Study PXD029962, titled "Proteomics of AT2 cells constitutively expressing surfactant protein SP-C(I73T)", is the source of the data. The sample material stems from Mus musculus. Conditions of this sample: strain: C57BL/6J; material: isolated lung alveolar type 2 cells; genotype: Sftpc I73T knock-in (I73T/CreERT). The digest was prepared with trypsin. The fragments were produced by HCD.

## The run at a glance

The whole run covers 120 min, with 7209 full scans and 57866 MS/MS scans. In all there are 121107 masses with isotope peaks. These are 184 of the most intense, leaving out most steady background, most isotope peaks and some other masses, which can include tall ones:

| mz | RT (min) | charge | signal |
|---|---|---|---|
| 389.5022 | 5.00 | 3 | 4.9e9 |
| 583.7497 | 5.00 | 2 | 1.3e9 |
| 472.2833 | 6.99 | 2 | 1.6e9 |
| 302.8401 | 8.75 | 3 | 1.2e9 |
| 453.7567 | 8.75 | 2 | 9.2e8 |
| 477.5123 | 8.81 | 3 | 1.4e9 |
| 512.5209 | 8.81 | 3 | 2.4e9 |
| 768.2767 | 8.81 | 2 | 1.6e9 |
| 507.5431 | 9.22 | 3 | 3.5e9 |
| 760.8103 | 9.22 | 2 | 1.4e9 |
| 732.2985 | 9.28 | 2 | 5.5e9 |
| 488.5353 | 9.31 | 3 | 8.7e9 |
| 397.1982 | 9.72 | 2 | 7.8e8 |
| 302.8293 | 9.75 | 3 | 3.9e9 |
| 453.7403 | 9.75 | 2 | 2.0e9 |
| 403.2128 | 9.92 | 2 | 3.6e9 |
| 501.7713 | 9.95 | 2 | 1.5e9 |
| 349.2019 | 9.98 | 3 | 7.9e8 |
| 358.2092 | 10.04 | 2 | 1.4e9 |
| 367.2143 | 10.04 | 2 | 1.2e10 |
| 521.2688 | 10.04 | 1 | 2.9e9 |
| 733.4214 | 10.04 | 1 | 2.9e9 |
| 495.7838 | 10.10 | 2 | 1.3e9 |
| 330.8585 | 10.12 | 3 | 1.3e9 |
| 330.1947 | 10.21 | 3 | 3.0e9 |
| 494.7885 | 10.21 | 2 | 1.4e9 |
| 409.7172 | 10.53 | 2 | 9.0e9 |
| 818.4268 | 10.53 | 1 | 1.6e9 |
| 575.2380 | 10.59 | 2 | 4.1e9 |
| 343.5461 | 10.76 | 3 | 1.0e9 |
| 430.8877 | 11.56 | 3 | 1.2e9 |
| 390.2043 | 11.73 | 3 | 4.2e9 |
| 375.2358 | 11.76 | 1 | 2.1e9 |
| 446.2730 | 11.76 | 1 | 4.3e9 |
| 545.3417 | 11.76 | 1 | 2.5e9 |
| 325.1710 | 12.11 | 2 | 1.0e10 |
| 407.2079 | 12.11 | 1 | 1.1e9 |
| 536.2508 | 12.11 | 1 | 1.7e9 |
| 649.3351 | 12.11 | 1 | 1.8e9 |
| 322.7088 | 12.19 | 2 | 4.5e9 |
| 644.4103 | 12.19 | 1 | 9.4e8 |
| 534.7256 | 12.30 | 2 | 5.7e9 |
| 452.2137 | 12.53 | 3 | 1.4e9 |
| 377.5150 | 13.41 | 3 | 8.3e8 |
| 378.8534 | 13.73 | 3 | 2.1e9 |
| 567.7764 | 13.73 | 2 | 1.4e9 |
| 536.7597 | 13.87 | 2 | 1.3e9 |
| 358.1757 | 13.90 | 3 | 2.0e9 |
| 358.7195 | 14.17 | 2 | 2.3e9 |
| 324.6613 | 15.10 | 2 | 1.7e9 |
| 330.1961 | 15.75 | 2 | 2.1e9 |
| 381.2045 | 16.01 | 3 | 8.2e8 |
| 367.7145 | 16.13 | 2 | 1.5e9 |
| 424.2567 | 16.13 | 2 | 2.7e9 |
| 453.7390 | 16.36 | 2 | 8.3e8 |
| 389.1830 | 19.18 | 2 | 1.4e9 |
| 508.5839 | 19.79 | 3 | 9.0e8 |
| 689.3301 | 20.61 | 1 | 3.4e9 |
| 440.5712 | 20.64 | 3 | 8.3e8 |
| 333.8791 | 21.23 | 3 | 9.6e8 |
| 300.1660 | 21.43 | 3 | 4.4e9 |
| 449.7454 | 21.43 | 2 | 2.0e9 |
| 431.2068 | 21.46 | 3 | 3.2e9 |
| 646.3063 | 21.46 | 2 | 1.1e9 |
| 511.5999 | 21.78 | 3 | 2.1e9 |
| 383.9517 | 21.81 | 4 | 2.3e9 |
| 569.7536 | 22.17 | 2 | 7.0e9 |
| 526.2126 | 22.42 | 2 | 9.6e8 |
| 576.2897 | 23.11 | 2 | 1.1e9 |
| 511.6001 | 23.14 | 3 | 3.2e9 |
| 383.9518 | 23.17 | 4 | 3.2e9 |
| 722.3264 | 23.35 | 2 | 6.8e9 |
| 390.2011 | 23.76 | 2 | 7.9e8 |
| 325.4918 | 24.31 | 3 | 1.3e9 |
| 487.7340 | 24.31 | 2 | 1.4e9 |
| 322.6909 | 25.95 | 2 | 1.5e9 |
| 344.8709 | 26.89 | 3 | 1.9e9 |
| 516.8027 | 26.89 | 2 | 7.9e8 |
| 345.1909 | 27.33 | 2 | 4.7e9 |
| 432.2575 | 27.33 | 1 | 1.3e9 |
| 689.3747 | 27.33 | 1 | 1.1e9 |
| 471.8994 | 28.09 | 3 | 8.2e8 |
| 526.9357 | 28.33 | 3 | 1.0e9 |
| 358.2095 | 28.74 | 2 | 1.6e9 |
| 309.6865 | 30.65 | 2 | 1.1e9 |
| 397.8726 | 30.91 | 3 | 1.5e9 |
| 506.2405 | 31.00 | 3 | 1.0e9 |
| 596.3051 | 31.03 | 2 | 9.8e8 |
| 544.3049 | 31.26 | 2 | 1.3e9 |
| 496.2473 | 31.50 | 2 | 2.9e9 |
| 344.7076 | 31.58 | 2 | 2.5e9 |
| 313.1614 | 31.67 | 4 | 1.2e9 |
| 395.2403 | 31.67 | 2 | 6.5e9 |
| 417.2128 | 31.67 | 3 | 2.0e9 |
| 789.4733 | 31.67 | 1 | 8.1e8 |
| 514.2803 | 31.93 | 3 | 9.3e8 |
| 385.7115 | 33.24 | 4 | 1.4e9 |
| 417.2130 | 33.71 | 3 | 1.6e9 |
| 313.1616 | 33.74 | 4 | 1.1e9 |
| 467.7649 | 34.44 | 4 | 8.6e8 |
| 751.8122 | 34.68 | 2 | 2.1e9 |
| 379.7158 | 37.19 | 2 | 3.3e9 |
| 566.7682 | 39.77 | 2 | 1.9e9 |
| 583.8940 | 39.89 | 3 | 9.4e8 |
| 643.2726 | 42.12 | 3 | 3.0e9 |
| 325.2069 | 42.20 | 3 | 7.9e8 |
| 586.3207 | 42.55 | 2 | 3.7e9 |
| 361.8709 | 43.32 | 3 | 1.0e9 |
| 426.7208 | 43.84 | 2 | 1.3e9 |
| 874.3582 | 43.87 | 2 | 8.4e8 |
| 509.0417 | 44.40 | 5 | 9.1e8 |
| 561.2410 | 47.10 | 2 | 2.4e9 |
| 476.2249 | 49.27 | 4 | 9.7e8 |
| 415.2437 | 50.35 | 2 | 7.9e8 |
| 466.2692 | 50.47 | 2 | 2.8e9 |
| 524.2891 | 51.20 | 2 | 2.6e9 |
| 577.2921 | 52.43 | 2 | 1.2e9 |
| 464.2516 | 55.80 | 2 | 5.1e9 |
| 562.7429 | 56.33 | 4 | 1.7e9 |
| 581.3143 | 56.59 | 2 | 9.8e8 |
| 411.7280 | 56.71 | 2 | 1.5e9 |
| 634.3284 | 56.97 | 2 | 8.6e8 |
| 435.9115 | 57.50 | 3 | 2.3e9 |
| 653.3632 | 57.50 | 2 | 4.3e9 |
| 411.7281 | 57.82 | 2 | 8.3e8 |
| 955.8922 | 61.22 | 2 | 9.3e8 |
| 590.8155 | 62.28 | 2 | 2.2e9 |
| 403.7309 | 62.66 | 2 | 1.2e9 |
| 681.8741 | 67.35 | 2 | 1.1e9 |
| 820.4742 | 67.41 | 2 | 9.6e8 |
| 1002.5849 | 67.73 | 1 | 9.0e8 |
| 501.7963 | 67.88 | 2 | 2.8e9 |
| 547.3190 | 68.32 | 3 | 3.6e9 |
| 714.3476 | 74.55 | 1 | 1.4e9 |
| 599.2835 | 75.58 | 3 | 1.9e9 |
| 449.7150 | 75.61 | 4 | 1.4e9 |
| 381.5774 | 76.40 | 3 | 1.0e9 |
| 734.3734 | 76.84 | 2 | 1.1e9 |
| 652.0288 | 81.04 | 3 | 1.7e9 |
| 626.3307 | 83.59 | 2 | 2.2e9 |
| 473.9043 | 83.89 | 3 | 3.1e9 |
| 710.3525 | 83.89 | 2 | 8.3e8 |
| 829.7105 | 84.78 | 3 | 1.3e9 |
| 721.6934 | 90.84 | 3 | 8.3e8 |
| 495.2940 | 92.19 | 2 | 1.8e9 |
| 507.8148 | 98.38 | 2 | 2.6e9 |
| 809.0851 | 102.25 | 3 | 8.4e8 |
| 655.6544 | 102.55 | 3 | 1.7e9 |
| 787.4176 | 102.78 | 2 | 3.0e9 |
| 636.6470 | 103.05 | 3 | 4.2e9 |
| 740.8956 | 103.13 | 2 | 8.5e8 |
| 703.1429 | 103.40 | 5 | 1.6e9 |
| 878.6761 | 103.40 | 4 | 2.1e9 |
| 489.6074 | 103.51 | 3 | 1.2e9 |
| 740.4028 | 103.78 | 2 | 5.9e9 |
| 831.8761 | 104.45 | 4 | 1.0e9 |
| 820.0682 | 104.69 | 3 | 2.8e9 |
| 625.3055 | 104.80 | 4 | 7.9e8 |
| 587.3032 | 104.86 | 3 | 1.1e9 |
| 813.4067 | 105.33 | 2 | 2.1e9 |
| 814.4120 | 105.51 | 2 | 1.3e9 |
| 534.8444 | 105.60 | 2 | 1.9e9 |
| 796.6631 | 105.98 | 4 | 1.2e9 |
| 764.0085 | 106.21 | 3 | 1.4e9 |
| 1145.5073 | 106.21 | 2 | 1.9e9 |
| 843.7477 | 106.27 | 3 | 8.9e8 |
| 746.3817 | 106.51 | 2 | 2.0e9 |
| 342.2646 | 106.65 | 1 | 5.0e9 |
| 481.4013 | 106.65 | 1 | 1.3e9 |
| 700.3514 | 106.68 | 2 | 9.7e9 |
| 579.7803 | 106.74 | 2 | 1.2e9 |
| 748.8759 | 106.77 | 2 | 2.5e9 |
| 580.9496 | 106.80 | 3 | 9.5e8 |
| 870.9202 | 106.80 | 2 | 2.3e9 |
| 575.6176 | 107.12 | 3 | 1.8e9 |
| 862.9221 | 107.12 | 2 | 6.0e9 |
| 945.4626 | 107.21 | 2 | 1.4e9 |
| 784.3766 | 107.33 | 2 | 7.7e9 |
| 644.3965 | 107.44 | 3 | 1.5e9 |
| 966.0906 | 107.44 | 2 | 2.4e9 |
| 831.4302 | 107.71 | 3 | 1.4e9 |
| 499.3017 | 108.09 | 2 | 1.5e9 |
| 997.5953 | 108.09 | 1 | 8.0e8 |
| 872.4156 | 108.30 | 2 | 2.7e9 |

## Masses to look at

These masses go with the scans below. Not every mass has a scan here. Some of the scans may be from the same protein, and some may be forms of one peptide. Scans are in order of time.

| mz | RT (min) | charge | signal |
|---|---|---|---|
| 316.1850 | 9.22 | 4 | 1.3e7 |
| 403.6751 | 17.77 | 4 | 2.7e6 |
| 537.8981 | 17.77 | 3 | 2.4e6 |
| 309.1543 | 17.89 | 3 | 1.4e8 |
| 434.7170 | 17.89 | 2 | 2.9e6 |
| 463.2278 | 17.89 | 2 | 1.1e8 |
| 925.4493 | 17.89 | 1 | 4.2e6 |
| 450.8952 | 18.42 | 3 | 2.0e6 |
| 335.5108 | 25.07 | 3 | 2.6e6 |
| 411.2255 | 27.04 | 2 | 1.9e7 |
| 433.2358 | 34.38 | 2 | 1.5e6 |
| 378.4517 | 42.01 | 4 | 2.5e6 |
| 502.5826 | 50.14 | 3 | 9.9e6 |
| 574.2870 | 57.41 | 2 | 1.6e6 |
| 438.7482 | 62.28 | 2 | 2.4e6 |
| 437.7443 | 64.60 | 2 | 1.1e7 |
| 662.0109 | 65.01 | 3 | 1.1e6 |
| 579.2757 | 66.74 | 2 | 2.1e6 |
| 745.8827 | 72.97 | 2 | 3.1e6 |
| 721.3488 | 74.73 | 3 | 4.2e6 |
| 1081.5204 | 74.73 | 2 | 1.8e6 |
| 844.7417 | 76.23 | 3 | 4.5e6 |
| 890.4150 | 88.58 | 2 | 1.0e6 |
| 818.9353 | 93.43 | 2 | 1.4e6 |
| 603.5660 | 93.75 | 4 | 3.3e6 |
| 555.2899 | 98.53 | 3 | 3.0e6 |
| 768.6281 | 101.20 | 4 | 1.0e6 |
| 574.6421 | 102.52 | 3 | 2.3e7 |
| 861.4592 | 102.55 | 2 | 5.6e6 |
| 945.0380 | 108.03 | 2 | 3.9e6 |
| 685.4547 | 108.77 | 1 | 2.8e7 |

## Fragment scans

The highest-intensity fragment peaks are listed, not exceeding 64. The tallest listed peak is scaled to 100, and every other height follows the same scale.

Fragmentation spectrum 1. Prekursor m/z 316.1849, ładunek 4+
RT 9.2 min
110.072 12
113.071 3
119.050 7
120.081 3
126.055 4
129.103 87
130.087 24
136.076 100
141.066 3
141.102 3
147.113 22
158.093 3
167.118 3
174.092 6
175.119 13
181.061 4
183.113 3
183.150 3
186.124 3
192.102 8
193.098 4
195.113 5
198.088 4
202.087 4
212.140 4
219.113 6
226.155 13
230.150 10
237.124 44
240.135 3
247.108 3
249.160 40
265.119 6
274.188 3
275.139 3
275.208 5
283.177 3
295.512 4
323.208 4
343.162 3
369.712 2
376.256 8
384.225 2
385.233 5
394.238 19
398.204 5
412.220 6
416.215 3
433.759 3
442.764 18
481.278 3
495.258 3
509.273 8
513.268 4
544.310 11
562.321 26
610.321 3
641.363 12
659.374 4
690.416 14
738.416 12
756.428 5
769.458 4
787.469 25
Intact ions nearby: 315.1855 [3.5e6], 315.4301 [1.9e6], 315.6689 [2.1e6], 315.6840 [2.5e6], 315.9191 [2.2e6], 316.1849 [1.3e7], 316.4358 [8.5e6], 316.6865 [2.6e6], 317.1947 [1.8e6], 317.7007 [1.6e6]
Sequence: TYIPPKGETKK
P(correct): 0.99
Alternative assignments: none in contention
From: High mobility group protein B1 (Hmgb1, P63158)
Fragment assignments: [(136.076, "immonium Y"), (129.103, "y1-H2O"), (237.124, "a2"), (562.321, "y5"), (787.469, "y7"), (130.087, "y1-NH3"), (147.113, "y1"), (394.238, "y7^2"), (442.764, "y8^2"), (690.416, "y6"), (226.155, "PK internal"), (641.363, "PKGETK internal"), (544.310, "y5-H2O"), (230.150, "TK internal"), (509.273, "PPKGE internal"), (376.256, "y3"), (265.119, "b2"), (412.220, "PKGE internal"), (275.208, "y2"), (195.113, "PP internal"), (385.233, "y7-H2O^2"), (212.140, "TK-H2O internal"), (769.458, "y7-H2O"), (323.208, "PPK internal"), (295.512, "y8^3"), (513.268, "PKGET internal"), (416.215, "KGET internal"), (610.321, "PPKGET internal"), (167.118, "PP-CO internal"), (283.177, "PKG internal"), (433.759, "y8-H2O^2"), (247.108, "b2-H2O"), (186.124, "KG internal")]

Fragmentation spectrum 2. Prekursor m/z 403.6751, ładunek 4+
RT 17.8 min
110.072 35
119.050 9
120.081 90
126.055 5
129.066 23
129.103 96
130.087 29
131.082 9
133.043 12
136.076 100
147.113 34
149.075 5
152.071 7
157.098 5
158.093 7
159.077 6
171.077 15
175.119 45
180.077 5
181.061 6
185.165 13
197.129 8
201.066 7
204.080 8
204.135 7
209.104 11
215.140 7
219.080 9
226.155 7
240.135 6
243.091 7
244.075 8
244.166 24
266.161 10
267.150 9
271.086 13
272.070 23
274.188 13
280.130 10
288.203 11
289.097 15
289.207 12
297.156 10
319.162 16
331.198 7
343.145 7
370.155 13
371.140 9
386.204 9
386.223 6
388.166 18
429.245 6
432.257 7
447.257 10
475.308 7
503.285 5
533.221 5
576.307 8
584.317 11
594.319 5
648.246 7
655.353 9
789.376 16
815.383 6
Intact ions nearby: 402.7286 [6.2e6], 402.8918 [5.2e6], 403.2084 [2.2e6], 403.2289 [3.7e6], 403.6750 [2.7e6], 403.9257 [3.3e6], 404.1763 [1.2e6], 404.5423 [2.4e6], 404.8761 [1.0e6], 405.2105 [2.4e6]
Sequence: QC[+57.0215]VYDMC[+57.0215]AHKGDK
P(correct): 0.99
Alternative assignments: none in contention
From: Mucin-2 (Fcgbp, E9Q9C6)
Fragment assignments: [(136.076, "immonium Y"), (129.103, "y1-H2O"), (110.072, "immonium H"), (147.113, "y1"), (130.087, "y1-NH3"), (272.070, "b2-NH3"), (388.166, "b3"), (319.162, "y3"), (289.097, "b2"), (370.155, "b3-H2O"), (271.086, "b2-H2O"), (133.043, "immonium C(cam)"), (584.317, "y5"), (447.257, "y4"), (655.353, "y6"), (371.140, "b3-NH3"), (648.246, "b5-H2O"), (429.245, "y4-H2O"), (815.383, "y7"), (533.221, "b4-H2O")]

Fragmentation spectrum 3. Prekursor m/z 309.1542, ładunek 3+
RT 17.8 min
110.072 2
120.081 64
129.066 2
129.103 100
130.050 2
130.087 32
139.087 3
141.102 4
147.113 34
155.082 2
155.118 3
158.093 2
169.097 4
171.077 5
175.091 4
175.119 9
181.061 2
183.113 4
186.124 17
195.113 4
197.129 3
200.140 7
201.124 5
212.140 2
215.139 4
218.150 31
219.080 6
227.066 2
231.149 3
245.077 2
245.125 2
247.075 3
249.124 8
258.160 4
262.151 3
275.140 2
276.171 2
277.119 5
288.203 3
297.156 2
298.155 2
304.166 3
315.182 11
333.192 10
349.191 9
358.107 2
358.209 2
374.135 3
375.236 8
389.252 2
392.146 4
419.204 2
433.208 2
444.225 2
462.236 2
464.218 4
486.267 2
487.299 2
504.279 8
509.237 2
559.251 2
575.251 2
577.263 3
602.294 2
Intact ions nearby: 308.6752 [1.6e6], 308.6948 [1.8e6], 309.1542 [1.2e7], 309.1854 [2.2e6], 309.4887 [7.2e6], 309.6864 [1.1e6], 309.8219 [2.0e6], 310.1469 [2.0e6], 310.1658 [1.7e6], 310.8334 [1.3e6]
Sequence: GKFEDMAK
P(correct): 0.99
Alternative assignments: none in contention
From: High mobility group protein B1 (Hmgb1, P63158)
Fragment assignments: [(129.103, "y1-H2O"), (120.081, "immonium F"), (147.113, "y1"), (130.087, "y1-NH3"), (218.150, "y2"), (186.124, "b2"), (315.182, "b3-H2O"), (333.192, "b3"), (349.191, "y3"), (249.124, "FE-CO internal"), (200.140, "y2-H2O"), (219.080, "DM-CO internal"), (277.119, "FE internal"), (201.124, "y2-NH3"), (169.097, "b2-NH3"), (392.146, "FED internal"), (464.218, "y4"), (374.135, "FED-H2O internal"), (247.075, "DM internal"), (577.263, "b5"), (158.093, "b3-H2O^2"), (462.236, "b4"), (575.251, "y5-H2O"), (559.251, "b5-H2O"), (245.077, "ED internal"), (227.066, "ED-H2O internal"), (276.171, "KF internal"), (444.225, "b4-H2O")]

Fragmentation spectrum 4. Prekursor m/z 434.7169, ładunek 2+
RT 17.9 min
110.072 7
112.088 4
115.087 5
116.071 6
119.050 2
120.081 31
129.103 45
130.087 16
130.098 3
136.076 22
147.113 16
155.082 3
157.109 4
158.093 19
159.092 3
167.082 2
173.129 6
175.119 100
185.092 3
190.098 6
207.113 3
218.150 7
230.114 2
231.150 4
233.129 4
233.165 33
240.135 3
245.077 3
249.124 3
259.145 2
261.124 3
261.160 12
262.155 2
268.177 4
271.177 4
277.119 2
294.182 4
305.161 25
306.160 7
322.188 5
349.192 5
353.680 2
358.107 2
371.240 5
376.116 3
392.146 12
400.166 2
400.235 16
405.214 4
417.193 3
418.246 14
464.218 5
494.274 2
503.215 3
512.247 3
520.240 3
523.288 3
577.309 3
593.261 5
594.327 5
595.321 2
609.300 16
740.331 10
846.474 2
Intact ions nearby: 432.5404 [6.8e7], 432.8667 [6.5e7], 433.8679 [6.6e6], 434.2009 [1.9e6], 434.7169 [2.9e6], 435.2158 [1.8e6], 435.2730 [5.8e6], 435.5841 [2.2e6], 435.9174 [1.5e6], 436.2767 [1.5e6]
Compared with scan 3, this peptide measures about 57.02 Da lighter. The two peak together, so the shorter may have broken off the longer in the ion source. Shared peaks include that scan's y1, y2, y3 and y4. Moved by the same mass: that scan's b4 to 405.214 (b3 here), b5 to 520.240 (b4 here).
Sequence: KFEDMAK
P(correct): 0.99
Alternative assignments: none in contention
From: High mobility group protein B1 (Hmgb1, P63158)
Fragment assignments: [(129.103, "y1-H2O"), (120.081, "immonium F"), (147.113, "y1"), (130.087, "y1-NH3"), (740.331, "y6"), (218.150, "y2"), (349.192, "y3"), (593.261, "y5"), (464.218, "y4"), (405.214, "b3"), (503.215, "b4-NH3"), (520.240, "b4"), (259.145, "b2-NH3")]

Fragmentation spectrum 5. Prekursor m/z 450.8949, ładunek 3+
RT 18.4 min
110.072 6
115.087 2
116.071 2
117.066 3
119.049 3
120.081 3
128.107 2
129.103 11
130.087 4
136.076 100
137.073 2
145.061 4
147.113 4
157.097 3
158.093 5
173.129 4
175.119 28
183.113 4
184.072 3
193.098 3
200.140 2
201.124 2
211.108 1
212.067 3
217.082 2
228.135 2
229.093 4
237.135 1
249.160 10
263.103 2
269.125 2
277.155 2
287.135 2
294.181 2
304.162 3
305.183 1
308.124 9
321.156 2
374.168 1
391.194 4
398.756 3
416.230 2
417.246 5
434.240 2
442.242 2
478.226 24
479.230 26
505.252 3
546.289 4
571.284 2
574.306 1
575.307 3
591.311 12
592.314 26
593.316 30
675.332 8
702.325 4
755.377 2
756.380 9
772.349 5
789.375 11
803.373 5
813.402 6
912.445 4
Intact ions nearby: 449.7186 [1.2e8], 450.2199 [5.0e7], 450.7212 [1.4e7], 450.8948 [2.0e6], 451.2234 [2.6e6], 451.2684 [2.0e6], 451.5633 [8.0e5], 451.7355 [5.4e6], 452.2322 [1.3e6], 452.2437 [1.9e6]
Sequence: NNLPSNDSSKFK
P(correct): 0.90
Alternative assignments: none in contention
From: Nucleolar transcription factor 1 (Ubtf, P25976)
Fragment assignments: [(129.103, "y1-H2O"), (147.113, "y1"), (912.445, "y8"), (229.093, "b2"), (130.087, "y1-NH3"), (120.081, "immonium F"), (212.067, "b2-NH3"), (505.252, "y9^2"), (294.181, "y2"), (277.155, "y2-NH3")]
Apparently also in the isolation window: SGYLSSER (2+), giving b2 145.061, y1 175.119, y2 304.162, b3 308.124, y3 391.194, y4 478.226, y5 591.311

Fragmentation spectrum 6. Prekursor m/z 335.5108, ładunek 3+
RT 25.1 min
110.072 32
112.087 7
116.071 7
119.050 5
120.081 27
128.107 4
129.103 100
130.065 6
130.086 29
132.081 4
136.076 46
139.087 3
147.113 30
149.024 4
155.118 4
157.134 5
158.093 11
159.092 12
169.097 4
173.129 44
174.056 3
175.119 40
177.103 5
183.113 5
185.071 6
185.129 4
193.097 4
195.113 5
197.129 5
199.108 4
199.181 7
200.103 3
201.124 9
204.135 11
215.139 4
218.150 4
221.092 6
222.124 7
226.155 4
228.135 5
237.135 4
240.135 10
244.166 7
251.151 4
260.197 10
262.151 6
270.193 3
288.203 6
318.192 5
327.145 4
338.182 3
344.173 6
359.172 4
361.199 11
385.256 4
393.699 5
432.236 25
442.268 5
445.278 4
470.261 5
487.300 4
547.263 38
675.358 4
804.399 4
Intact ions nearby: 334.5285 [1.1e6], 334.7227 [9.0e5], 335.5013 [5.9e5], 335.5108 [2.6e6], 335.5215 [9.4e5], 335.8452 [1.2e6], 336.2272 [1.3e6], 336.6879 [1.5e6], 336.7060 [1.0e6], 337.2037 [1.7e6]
Sequence: SLEKDAWR
P(correct): 0.99
Alternative assignments: none in contention
From: Cingulin (Cgn, P59242)
Fragment assignments: [(173.129, "a2"), (175.119, "y1"), (547.263, "y4"), (432.236, "y3"), (159.092, "immonium W"), (361.199, "y2"), (158.093, "y1-NH3"), (201.124, "b2"), (112.087, "immonium R-NH3"), (344.173, "y2-NH3"), (183.113, "b2-H2O"), (393.699, "y6-H2O^2"), (804.399, "y6"), (675.358, "y5"), (338.182, "y5^2")]

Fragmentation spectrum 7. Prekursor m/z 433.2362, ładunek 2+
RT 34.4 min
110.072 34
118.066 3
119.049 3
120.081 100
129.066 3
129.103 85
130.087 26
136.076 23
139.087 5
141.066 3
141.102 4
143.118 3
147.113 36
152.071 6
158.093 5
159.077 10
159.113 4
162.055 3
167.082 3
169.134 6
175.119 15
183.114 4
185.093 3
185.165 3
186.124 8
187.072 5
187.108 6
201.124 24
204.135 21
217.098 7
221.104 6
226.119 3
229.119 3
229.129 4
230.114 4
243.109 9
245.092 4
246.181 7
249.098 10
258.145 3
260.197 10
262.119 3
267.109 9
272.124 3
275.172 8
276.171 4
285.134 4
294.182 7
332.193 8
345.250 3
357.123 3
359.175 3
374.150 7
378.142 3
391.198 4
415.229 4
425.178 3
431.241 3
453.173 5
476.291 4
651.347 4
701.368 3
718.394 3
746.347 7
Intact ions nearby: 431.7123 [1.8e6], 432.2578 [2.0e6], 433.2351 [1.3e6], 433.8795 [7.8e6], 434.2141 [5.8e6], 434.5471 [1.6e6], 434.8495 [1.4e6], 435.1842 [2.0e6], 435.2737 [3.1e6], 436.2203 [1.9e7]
Sequence: FNQMVVK
P(correct): 0.99
Alternative assignments: none in contention
From: Rho-associated protein kinase 1 (Rock1, P70335)
Fragment assignments: [(120.081, "immonium F"), (129.103, "y1-H2O"), (147.113, "y1"), (130.087, "y1-NH3"), (374.150, "NQM internal"), (246.181, "y2"), (245.092, "b2-NH3"), (476.291, "y4"), (345.250, "y3"), (359.175, "QMV internal"), (701.368, "y6-NH3"), (262.119, "b2"), (718.394, "y6")]

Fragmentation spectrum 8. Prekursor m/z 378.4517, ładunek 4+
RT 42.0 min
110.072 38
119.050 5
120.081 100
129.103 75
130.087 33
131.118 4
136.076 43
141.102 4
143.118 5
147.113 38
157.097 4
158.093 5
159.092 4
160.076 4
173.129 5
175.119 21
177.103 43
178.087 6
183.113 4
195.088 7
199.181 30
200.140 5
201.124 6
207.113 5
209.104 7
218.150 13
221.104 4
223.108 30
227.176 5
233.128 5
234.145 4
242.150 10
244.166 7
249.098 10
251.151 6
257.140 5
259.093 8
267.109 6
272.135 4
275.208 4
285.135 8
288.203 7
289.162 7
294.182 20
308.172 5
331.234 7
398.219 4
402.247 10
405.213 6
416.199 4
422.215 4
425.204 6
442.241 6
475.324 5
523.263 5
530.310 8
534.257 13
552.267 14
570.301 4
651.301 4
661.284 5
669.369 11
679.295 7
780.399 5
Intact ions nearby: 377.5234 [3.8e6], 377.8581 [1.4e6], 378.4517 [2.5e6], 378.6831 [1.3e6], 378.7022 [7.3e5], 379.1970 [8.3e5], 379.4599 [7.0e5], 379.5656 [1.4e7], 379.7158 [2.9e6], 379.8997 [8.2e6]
Sequence: EHFQHVAAPYIAK
P(correct): 0.99
Alternative assignments: none in contention
From: Activity-dependent neuroprotector homeobox protein (Adnp, Q9Z103)
Fragment assignments: [(120.081, "immonium F"), (129.103, "y1-H2O"), (136.076, "immonium Y"), (147.113, "y1"), (110.072, "immonium H"), (130.087, "y1-NH3"), (218.150, "y2"), (242.150, "VAA internal"), (249.098, "b2-H2O"), (331.234, "y3"), (679.295, "b5"), (267.109, "b2"), (425.204, "b7^2"), (201.124, "y2-NH3"), (200.140, "y2-H2O"), (308.172, "HVA internal"), (661.284, "b5-H2O"), (416.199, "b7-H2O^2"), (651.301, "a5")]

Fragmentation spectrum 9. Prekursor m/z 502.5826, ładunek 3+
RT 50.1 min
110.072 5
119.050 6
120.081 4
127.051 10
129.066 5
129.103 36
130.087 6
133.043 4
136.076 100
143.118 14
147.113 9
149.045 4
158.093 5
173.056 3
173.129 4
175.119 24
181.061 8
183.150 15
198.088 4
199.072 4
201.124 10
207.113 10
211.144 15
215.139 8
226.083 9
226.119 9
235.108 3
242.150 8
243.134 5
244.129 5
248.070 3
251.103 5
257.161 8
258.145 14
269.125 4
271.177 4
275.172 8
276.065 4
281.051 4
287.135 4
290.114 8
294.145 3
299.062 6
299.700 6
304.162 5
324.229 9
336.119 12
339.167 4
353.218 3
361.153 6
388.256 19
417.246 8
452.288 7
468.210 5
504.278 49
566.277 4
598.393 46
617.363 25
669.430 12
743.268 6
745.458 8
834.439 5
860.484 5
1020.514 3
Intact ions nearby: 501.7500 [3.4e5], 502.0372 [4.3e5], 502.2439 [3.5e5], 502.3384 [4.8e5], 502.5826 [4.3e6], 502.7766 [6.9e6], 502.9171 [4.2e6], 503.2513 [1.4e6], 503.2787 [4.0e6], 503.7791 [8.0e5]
Sequence: QDLEC[+57.0215]DKISLER
P(correct): 0.99
Alternative assignments: none in contention
From: Cingulin (Cgn, P59242) (or a close relative)
Fragment assignments: [(504.278, "y4"), (617.363, "y5"), (175.119, "y1"), (226.083, "b2-H2O"), (417.246, "y3"), (745.458, "y6"), (743.268, "b6-H2O"), (468.210, "b4-H2O"), (244.129, "y4-NH3^2"), (304.162, "y2"), (860.484, "y7"), (158.093, "y1-NH3"), (566.277, "y9-H2O^2"), (339.167, "b3-H2O"), (287.135, "y2-NH3"), (133.043, "immonium C(cam)"), (1020.514, "y8")]

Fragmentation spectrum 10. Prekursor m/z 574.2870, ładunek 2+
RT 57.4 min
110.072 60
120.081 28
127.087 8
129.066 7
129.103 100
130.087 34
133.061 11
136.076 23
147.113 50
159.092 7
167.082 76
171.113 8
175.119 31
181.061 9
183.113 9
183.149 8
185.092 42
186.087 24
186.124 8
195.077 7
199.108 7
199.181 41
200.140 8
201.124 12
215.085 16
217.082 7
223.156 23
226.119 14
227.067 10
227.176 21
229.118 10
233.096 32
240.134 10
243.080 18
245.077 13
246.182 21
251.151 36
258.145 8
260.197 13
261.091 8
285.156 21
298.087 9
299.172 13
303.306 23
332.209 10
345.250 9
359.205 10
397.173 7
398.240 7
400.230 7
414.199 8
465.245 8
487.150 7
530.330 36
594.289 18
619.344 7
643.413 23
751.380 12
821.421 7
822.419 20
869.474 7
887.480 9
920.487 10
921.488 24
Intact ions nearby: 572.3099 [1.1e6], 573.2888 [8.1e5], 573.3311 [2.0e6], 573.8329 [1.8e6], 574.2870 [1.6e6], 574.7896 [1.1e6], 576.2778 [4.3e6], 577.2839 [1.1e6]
Sequence: EMEDLGQVVK
P(correct): 0.99
Alternative assignments: none in contention
From: Mucin-2 (Muc5ac, E9QAQ8)
Fragment assignments: [(129.103, "y1-H2O"), (147.113, "y1"), (530.330, "y5"), (130.087, "y1-NH3"), (233.096, "a2"), (643.413, "y6"), (285.156, "GQV internal"), (246.182, "y2"), (243.080, "b2-H2O"), (299.172, "LGQ internal"), (345.250, "y3"), (887.480, "y8"), (414.199, "DLGQ internal"), (261.091, "b2"), (398.240, "LGQV internal"), (487.150, "b4-H2O"), (869.474, "y8-H2O")]

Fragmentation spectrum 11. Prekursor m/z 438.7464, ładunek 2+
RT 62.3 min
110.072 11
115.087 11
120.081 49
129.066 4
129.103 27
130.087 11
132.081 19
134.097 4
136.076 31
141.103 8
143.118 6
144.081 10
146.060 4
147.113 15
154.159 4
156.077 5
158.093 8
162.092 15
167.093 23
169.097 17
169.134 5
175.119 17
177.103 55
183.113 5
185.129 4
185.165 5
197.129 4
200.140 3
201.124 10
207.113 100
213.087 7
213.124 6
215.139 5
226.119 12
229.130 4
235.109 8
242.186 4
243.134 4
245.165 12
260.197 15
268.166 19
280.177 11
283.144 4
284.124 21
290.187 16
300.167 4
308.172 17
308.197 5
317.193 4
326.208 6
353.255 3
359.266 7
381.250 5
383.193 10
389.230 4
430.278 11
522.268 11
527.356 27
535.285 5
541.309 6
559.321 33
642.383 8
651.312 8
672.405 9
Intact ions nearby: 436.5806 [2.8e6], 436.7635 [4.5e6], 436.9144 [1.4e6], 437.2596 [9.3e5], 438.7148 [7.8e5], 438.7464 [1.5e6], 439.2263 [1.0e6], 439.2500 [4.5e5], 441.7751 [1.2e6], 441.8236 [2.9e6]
Sequence: SFDPAVLK
P(correct): 0.99
Alternative assignments: none in contention
From: Alpha-ketoglutarate-dependent dioxygenase FTO (Fto, Q8BGW1)
Fragment assignments: [(207.113, "a2"), (120.081, "immonium F"), (129.103, "y1-H2O"), (527.356, "y5"), (284.124, "DPA internal"), (268.166, "PAV internal"), (260.197, "y2"), (147.113, "y1"), (130.087, "y1-NH3"), (383.193, "DPAV internal"), (235.109, "b2"), (642.383, "y6"), (359.266, "y3"), (381.250, "PAVL internal"), (242.186, "y2-H2O")]

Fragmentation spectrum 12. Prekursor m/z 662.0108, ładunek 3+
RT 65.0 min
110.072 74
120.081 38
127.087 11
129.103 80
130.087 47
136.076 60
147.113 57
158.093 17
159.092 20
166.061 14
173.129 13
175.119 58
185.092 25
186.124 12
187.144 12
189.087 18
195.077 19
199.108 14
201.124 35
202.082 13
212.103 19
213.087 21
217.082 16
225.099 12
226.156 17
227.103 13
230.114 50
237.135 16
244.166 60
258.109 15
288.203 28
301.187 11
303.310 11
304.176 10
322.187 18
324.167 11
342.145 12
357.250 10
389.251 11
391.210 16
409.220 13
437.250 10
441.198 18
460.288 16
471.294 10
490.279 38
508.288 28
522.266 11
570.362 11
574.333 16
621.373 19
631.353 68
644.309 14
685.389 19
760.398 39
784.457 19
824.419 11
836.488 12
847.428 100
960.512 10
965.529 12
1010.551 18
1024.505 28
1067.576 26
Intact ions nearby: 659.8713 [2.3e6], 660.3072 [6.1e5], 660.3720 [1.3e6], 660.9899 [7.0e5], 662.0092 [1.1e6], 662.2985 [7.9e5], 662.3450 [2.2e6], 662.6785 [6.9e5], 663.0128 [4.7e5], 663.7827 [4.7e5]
Sequence: ALHSVINSSDISEGNATLR
P(correct): 0.99
Alternative assignments: none in contention
From: Coiled-coil domain-containing protein 15 (Ccdc15, Q8C9M2)
Fragment assignments: [(847.428, "y8"), (110.072, "immonium H"), (631.353, "y6"), (175.119, "y1"), (760.398, "y7"), (490.279, "b5-H2O"), (508.288, "b5"), (288.203, "y2"), (1024.505, "b10"), (621.373, "b6"), (322.187, "b3"), (158.093, "y1-NH3"), (460.288, "y4"), (574.333, "y5"), (391.210, "b4-H2O"), (409.220, "b4"), (186.124, "y3-H2O^2"), (324.167, "HSV internal"), (389.251, "y3"), (960.512, "y9"), (304.176, "b3-H2O"), (437.250, "LHSV internal")]

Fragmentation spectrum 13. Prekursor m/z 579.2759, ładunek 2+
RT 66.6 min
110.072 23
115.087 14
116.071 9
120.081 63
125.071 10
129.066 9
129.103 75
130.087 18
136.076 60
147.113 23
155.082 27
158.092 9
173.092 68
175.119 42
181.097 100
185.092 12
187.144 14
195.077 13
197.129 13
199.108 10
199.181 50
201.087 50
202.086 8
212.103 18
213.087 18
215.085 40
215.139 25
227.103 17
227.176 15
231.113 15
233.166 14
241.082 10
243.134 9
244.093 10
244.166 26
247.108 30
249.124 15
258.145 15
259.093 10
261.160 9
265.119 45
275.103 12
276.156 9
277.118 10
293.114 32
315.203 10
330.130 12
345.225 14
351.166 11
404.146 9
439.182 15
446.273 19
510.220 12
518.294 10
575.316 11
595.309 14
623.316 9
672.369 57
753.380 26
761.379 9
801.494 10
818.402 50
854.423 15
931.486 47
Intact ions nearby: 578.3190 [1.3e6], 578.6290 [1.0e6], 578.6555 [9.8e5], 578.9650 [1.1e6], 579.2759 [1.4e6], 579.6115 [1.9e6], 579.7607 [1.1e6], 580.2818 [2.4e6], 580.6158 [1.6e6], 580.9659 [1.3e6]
Sequence: no peptide assigned

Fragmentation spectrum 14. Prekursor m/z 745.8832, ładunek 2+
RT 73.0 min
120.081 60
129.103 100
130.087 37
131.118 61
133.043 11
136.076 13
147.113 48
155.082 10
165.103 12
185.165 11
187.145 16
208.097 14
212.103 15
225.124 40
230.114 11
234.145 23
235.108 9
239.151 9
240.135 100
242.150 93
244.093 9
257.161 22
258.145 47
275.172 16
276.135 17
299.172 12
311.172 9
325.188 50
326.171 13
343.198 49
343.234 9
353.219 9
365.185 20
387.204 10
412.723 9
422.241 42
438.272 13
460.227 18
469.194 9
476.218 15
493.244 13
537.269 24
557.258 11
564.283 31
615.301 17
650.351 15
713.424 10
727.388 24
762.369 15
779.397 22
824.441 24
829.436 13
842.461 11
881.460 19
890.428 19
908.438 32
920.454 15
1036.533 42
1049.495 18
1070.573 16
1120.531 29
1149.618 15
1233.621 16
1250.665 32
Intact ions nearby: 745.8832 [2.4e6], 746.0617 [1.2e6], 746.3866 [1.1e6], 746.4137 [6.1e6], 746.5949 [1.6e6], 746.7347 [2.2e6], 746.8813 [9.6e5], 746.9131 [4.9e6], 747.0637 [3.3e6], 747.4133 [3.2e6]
Sequence: GTVLAEDQLAQMSK
P(correct): 0.99
Alternative assignments: none in contention
From: Vacuolar-sorting protein SNF8 (Snf8, Q9CZ28)
Fragment assignments: [(240.135, "b3-H2O"), (129.103, "y1-H2O"), (147.113, "y1"), (258.145, "b3"), (130.087, "y1-NH3"), (564.283, "y5"), (1120.531, "y10"), (234.145, "y2"), (365.185, "y3"), (1049.495, "y9"), (1233.621, "y11"), (920.454, "y8"), (476.218, "y4-NH3"), (493.244, "y4"), (353.219, "b4-H2O")]

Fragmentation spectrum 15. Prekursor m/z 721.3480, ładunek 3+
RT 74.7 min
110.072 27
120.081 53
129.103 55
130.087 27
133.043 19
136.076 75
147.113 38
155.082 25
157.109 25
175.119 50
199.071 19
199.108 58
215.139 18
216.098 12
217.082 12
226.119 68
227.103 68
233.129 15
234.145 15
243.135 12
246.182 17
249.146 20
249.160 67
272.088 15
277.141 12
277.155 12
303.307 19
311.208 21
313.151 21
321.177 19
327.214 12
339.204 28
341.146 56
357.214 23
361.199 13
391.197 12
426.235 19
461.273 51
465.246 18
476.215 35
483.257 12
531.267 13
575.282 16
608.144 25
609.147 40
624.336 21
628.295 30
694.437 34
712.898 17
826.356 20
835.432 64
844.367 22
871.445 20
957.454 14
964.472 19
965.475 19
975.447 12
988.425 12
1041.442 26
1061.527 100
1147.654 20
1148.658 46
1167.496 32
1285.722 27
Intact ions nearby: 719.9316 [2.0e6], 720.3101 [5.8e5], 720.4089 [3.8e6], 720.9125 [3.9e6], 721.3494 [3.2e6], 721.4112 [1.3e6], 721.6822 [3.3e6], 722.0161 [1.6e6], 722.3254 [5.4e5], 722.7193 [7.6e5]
Sequence: GSPGALSSDSELPENPYSQVK
P(correct): 0.99
Alternative assignments: none in contention
From: Cingulin (Cgn, P59242)
Fragment assignments: [(1061.527, "y9"), (136.076, "immonium Y"), (226.119, "PGA internal"), (835.432, "y7"), (341.146, "PEN internal"), (129.103, "y1-H2O"), (461.273, "y4"), (147.113, "y1"), (476.215, "PYSQ internal"), (339.204, "PGAL internal"), (130.087, "y1-NH3"), (357.214, "y3-NH3"), (624.336, "y5"), (313.151, "SPGA internal"), (426.235, "PGALS internal"), (965.475, "y8 13C"), (964.472, "y8"), (465.246, "b6-H2O"), (246.182, "y2"), (575.282, "PYSQV internal"), (361.199, "y6^2"), (531.267, "y9^2"), (988.425, "b11"), (483.257, "b6")]

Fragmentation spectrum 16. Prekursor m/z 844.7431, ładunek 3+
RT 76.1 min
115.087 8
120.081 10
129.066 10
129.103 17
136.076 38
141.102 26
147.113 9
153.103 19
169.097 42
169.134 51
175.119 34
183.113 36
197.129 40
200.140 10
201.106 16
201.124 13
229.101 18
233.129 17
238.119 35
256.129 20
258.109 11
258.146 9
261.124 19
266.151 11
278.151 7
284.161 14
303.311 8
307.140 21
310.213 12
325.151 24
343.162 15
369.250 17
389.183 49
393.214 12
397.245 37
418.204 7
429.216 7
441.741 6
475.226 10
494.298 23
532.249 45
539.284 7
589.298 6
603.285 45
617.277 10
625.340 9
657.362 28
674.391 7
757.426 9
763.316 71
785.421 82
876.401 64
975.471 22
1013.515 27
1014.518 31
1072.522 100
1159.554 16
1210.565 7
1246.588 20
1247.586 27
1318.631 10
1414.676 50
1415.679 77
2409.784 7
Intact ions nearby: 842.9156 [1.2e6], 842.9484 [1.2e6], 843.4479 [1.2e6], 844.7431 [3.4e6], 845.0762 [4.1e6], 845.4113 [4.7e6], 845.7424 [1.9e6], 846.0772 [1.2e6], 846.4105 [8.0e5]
Sequence: no confident match

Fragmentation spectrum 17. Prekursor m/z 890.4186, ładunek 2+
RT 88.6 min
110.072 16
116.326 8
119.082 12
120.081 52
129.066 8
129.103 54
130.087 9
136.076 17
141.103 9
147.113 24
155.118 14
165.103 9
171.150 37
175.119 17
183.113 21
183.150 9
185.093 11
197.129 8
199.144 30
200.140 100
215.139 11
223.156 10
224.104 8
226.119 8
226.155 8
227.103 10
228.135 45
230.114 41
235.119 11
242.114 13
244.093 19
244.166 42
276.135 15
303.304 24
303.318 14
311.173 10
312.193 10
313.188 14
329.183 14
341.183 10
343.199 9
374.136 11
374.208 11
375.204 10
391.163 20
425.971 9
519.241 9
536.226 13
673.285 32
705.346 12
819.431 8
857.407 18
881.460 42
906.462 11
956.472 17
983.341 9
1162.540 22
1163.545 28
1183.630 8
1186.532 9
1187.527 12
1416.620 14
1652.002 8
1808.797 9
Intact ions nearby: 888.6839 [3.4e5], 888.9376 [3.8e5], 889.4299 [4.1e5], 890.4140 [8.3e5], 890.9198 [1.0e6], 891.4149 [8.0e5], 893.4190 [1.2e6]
Sequence: NIFQDPC[+57.0215]SLSVENEK
P(correct): 0.90
Alternative assignments: none in contention
From: Mucin-2 (Muc5ac, E9QAQ8)
Fragment assignments: [(200.140, "a2"), (129.103, "y1-H2O"), (120.081, "immonium F"), (228.135, "b2"), (147.113, "y1"), (391.163, "FQD internal"), (705.346, "y6"), (375.204, "b3"), (130.087, "y1-NH3"), (519.241, "y4")]

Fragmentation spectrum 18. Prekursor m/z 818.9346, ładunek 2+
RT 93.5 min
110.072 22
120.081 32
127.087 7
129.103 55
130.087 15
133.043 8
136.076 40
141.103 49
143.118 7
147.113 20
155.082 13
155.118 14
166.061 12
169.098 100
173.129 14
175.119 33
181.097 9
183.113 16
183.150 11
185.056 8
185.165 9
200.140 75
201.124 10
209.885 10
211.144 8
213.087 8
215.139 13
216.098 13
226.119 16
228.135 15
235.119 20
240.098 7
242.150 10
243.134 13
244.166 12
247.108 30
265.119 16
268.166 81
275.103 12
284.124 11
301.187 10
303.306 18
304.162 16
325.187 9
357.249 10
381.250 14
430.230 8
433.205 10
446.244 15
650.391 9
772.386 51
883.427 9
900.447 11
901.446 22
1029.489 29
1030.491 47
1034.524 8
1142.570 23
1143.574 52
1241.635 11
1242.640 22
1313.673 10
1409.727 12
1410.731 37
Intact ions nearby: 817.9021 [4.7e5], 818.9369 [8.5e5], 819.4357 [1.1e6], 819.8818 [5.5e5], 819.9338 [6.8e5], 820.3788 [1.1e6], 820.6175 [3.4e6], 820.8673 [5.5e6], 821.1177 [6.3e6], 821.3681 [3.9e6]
Sequence: NIPAVIEQPLEEER
P(correct): 0.70
Alternative assignments: NIPAVLEQPLEEER, probability 0.30
From: Intraflagellar transport protein 70B (Ift70b, Q9CY00) (or a close relative)
Fragment assignments (best match): [(268.166, "PAV internal"), (200.140, "a2"), (772.386, "y6"), (175.119, "y1"), (1029.489, "y8"), (1142.570, "y9"), (304.162, "y2"), (228.135, "b2"), (381.250, "IPAV internal"), (1409.727, "y12"), (900.447, "y7"), (1241.635, "y10"), (433.205, "y3"), (325.187, "b3")]

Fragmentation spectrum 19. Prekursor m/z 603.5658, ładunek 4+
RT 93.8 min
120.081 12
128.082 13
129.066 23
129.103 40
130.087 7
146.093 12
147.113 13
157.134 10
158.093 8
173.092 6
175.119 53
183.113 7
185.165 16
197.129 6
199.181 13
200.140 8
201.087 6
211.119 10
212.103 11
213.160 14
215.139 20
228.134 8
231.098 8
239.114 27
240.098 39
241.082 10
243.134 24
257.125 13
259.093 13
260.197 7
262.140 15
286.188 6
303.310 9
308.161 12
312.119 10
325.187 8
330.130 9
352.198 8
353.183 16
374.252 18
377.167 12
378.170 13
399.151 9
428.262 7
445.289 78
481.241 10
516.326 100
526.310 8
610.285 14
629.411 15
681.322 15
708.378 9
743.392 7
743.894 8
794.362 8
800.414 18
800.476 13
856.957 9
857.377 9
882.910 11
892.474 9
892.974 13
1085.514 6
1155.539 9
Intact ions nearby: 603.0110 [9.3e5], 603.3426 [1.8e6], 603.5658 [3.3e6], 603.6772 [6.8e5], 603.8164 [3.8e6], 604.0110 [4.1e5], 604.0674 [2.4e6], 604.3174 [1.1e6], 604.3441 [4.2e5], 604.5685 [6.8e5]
Sequence: QQLEEALNAAREEEGNLAAAKR
P(correct): 0.99
Alternative assignments: none in contention
From: a variant or close relative of Cingulin (Cgn, P59242)
Fragment assignments: [(516.326, "y5"), (445.289, "y4"), (175.119, "y1"), (240.098, "b2-NH3"), (239.114, "b2-H2O"), (243.134, "LE internal"), (215.139, "LE-CO internal"), (374.252, "y3"), (800.414, "y15^2"), (353.183, "b3-NH3"), (629.411, "y6"), (681.322, "b6-H2O"), (610.285, "b5-H2O"), (892.974, "y17^2 13C"), (800.476, "y8"), (259.093, "EE internal"), (257.125, "b2"), (882.910, "b16-H2O^2"), (241.082, "EE-H2O internal"), (312.119, "EEA-H2O internal"), (481.241, "b4-H2O"), (892.474, "y17^2"), (330.130, "EEA internal"), (856.957, "y16^2"), (352.198, "b3-H2O"), (743.894, "y14^2 13C"), (158.093, "y1-NH3"), (228.134, "LN internal"), (200.140, "AK internal"), (231.098, "EE-CO internal"), (428.262, "y4-NH3"), (743.392, "y14^2"), (286.188, "y2-NH3"), (201.087, "EA internal"), (173.092, "EA-CO internal")]

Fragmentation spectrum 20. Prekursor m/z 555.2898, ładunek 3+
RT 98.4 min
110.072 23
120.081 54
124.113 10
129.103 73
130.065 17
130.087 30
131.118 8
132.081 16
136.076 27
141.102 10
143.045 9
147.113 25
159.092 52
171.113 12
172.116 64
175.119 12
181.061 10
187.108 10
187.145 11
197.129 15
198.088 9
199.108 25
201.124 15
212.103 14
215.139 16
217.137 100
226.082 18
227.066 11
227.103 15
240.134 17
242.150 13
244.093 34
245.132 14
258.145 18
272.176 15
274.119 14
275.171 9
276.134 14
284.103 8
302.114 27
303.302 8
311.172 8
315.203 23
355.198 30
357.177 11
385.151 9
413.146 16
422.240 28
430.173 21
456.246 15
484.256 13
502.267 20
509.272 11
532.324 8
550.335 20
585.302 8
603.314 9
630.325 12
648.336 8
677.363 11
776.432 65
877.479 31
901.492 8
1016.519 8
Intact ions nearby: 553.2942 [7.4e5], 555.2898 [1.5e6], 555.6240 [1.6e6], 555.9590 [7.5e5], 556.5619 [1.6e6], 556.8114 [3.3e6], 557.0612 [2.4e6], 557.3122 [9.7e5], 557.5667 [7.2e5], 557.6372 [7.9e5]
Sequence: MLQDWITPEKFQK
P(correct): 0.99
Alternative assignments: none in contention
From: Glutamyl aminopeptidase (Enpep, P16406)
Fragment assignments: [(217.137, "a2"), (129.103, "y1-H2O"), (776.432, "y6"), (120.081, "immonium F"), (159.092, "immonium W"), (877.479, "y7"), (130.087, "y1-NH3"), (355.198, "PEK internal"), (422.240, "y3"), (147.113, "y1"), (430.173, "QDW internal"), (502.267, "PEKF internal"), (550.335, "y4"), (258.145, "y2-NH3"), (456.246, "TPEK internal"), (245.132, "b2"), (630.325, "PEKFQ internal"), (357.177, "LQD internal"), (275.171, "y2"), (532.324, "y4-H2O")]

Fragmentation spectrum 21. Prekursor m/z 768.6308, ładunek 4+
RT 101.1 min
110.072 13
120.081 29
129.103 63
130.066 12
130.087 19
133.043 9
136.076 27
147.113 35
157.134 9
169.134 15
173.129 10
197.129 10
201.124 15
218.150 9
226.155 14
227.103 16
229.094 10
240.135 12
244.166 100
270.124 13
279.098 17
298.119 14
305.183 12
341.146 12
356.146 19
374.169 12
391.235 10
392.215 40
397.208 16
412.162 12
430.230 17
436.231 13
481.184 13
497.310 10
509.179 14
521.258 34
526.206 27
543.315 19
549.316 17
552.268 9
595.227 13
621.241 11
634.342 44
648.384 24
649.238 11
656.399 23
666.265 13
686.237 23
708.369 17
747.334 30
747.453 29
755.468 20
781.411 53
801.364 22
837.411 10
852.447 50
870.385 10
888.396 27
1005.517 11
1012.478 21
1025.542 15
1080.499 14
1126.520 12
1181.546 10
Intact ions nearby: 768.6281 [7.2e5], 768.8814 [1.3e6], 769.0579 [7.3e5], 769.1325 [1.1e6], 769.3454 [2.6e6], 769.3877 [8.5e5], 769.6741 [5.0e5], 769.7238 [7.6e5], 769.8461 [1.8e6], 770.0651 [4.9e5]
Sequence: KLEEDADSPSC[+57.0215]FEEKPEEPVVLALDPK
P(correct): 0.90
Alternative assignments: none in contention
From: Activity-dependent neuroprotector homeobox protein (Adnp, Q9Z103)
Fragment assignments: [(244.166, "y2"), (129.103, "y1-H2O"), (147.113, "y1"), (120.081, "immonium F"), (888.396, "b8"), (656.399, "y6"), (801.364, "b7"), (755.468, "y7"), (130.087, "y1-NH3"), (356.146, "PEE internal"), (543.315, "y5"), (397.208, "ALDP internal"), (226.155, "y2-H2O"), (870.385, "b8-H2O"), (552.268, "PEEPV internal"), (133.043, "immonium C(cam)")]
Apparently also in the isolation window: GAHGIIVVYDVTDQESFNNVK (3+), giving b5 436.231, b6 549.316, b7 648.384, y6 708.369, b8 747.453, y7 837.411, b10 1025.542, y9 1080.499, y10 1181.546

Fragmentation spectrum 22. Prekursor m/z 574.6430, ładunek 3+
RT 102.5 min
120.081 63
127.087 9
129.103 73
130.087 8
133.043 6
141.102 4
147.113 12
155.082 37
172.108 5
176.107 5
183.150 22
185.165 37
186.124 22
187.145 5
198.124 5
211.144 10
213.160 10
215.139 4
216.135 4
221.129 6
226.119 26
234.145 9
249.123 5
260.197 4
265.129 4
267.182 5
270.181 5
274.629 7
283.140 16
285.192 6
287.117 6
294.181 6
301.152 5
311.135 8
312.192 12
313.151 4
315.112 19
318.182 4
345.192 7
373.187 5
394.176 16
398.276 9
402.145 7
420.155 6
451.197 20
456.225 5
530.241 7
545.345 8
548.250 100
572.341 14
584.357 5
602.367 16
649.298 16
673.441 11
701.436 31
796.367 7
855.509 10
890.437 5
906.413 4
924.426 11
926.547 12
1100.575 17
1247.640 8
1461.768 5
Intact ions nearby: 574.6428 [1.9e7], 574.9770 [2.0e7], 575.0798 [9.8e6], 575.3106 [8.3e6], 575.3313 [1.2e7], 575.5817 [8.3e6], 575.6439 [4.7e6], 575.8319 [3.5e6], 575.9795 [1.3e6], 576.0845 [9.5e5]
Sequence: KGVLFGVPGAFTPGC[+57.0215]SK
P(correct): 0.99
Alternative assignments: none in contention
From: Peroxiredoxin-5, mitochondrial (Prdx5, P99029)
Fragment assignments: [(548.250, "y5"), (129.103, "y1-H2O"), (120.081, "immonium F"), (155.082, "PG internal"), (185.165, "VL-CO internal"), (701.436, "b7"), (226.119, "PGA internal"), (186.124, "b2"), (451.197, "y4"), (315.112, "PGC[+57.0215] internal"), (649.298, "y6"), (602.367, "b6"), (394.176, "y3"), (926.547, "b10"), (147.113, "y1"), (924.426, "y9"), (673.441, "a7"), (213.160, "VL internal"), (855.509, "b9"), (234.145, "y2"), (127.087, "PG-CO internal"), (398.276, "b4"), (545.345, "b5"), (130.087, "y1-NH3"), (530.241, "y5-H2O"), (796.367, "y7"), (402.145, "PGC[+57.0215]S internal"), (274.629, "y5^2"), (133.043, "immonium C(cam)"), (285.192, "b3"), (221.129, "FT-CO internal"), (270.181, "GVL internal"), (373.187, "PGAF internal"), (249.123, "FT internal"), (267.182, "b3-H2O"), (584.357, "b6-H2O"), (906.413, "y9-H2O"), (216.135, "y2-H2O"), (318.182, "LFG internal")]

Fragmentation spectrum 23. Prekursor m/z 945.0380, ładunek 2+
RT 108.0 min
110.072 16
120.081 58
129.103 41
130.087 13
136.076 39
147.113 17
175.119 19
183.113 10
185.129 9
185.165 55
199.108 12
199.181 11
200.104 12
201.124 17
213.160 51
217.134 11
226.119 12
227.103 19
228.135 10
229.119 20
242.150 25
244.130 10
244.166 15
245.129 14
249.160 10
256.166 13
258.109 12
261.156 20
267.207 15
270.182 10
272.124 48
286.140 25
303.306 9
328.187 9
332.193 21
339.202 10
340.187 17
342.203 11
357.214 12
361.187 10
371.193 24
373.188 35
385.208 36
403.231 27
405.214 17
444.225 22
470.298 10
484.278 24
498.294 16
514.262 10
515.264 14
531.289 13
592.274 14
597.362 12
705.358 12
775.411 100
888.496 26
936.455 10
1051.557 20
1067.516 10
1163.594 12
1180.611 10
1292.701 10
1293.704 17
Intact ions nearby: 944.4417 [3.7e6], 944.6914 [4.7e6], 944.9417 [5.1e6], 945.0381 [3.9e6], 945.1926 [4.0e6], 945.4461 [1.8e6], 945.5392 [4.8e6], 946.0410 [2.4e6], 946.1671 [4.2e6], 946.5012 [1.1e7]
Sequence: VLIDGVLQYLPFQAAGGK
P(correct): 0.99
Alternative assignments: none in contention
From: Mucin-2 (Fcgbp, E9Q9C6)
Fragment assignments: [(775.411, "y8"), (120.081, "immonium F"), (185.165, "a2"), (213.160, "b2"), (272.124, "DGV internal"), (129.103, "y1-H2O"), (136.076, "immonium Y"), (385.208, "IDGV internal"), (373.188, "PFQ internal"), (403.231, "y5"), (888.496, "y9"), (286.140, "IDG internal"), (242.150, "LQ internal"), (444.225, "PFQA internal"), (332.193, "y4"), (261.156, "y3"), (229.119, "ID internal"), (1051.557, "y10"), (405.214, "LQY internal"), (201.124, "ID-CO internal"), (147.113, "y1"), (498.294, "b5"), (515.264, "PFQAA internal"), (245.129, "PF internal"), (531.289, "y6"), (130.087, "y1-NH3"), (200.104, "QA internal"), (597.362, "b6"), (217.134, "PF-CO internal"), (342.203, "LID internal"), (514.262, "y6-NH3"), (1292.701, "y12"), (270.182, "GVL internal"), (244.130, "y3-NH3"), (470.298, "a5")]

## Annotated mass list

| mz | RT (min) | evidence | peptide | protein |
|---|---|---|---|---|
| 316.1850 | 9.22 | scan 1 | TYIPPKGETKK | Hmgb1 |
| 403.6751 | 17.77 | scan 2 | QC[+57.0215]VYDMC[+57.0215]AHKGDK | Fcgbp |
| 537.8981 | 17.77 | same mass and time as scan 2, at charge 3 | QC[+57.0215]VYDMC[+57.0215]AHKGDK | Fcgbp |
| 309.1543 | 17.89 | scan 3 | GKFEDMAK | Hmgb1 |
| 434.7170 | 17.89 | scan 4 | KFEDMAK | Hmgb1 |
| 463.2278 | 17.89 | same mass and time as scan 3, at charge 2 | GKFEDMAK | Hmgb1 |
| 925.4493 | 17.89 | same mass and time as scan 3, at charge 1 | GKFEDMAK | Hmgb1 |
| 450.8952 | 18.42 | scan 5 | NNLPSNDSSKFK | Ubtf |
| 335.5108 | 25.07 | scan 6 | SLEKDAWR | Cgn |
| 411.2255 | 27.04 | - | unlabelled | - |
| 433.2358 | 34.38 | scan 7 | FNQMVVK | Rock1 |
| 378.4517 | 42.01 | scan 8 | EHFQHVAAPYIAK | Adnp |
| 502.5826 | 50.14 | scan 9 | QDLEC[+57.0215]DKISLER | Cgn (or a close relative) |
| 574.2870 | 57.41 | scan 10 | EMEDLGQVVK | Muc5ac |
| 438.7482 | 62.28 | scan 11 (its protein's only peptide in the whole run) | SFDPAVLK | Fto (rests on one peptide) |
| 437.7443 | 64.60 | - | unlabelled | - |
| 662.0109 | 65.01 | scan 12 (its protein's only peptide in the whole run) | ALHSVINSSDISEGNATLR | Ccdc15 (rests on one peptide) |
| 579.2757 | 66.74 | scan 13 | unlabelled | - |
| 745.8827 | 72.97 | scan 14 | GTVLAEDQLAQMSK | Snf8 |
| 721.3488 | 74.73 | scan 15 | GSPGALSSDSELPENPYSQVK | Cgn |
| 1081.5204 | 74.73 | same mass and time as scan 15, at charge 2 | GSPGALSSDSELPENPYSQVK | Cgn |
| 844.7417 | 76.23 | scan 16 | unlabelled | - |
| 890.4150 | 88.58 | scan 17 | NIFQDPC[+57.0215]SLSVENEK | Muc5ac |
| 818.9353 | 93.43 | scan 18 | NIPAVIEQPLEEER (I or L uncertain) | Ift70b (or a close relative) |
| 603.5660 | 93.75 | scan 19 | QQLEEALNAAREEEGNLAAAKR | a variant or close relative of Cgn |
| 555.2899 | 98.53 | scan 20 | MLQDWITPEKFQK | Enpep |
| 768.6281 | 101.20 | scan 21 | KLEEDADSPSC[+57.0215]FEEKPEEPVVLALDPK | Adnp |
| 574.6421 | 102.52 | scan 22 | KGVLFGVPGAFTPGC[+57.0215]SK | Prdx5 |
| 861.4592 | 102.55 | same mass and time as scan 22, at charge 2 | KGVLFGVPGAFTPGC[+57.0215]SK | Prdx5 |
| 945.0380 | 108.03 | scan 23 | VLIDGVLQYLPFQAAGGK | Fcgbp |
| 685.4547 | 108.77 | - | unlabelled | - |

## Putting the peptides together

- Scans 1, 3 and 4: 3 peptides of High mobility group protein B1 (Hmgb1, P63158). These scans cover residues 58-65 and 77-87 of its 215 residues.
- Scans 2 and 23: 2 peptides of Mucin-2 (Fcgbp, E9Q9C6). These scans cover residues 526-543 and 2253-2265 of its 2583 residues.
- Scans 6, 9, 15 and 19: 4 peptides of Cingulin (Cgn, P59242) or of its close relatives.
- Scans 8 and 21: 2 peptides of Activity-dependent neuroprotector homeobox protein (Adnp, Q9Z103). These scans cover residues 187-199 and 730-756 of its 1108 residues.
- Scans 10 and 17: 2 peptides of Mucin-2 (Muc5ac, E9QAQ8). These scans cover residues 610-624 and 1818-1827 of its 3455 residues.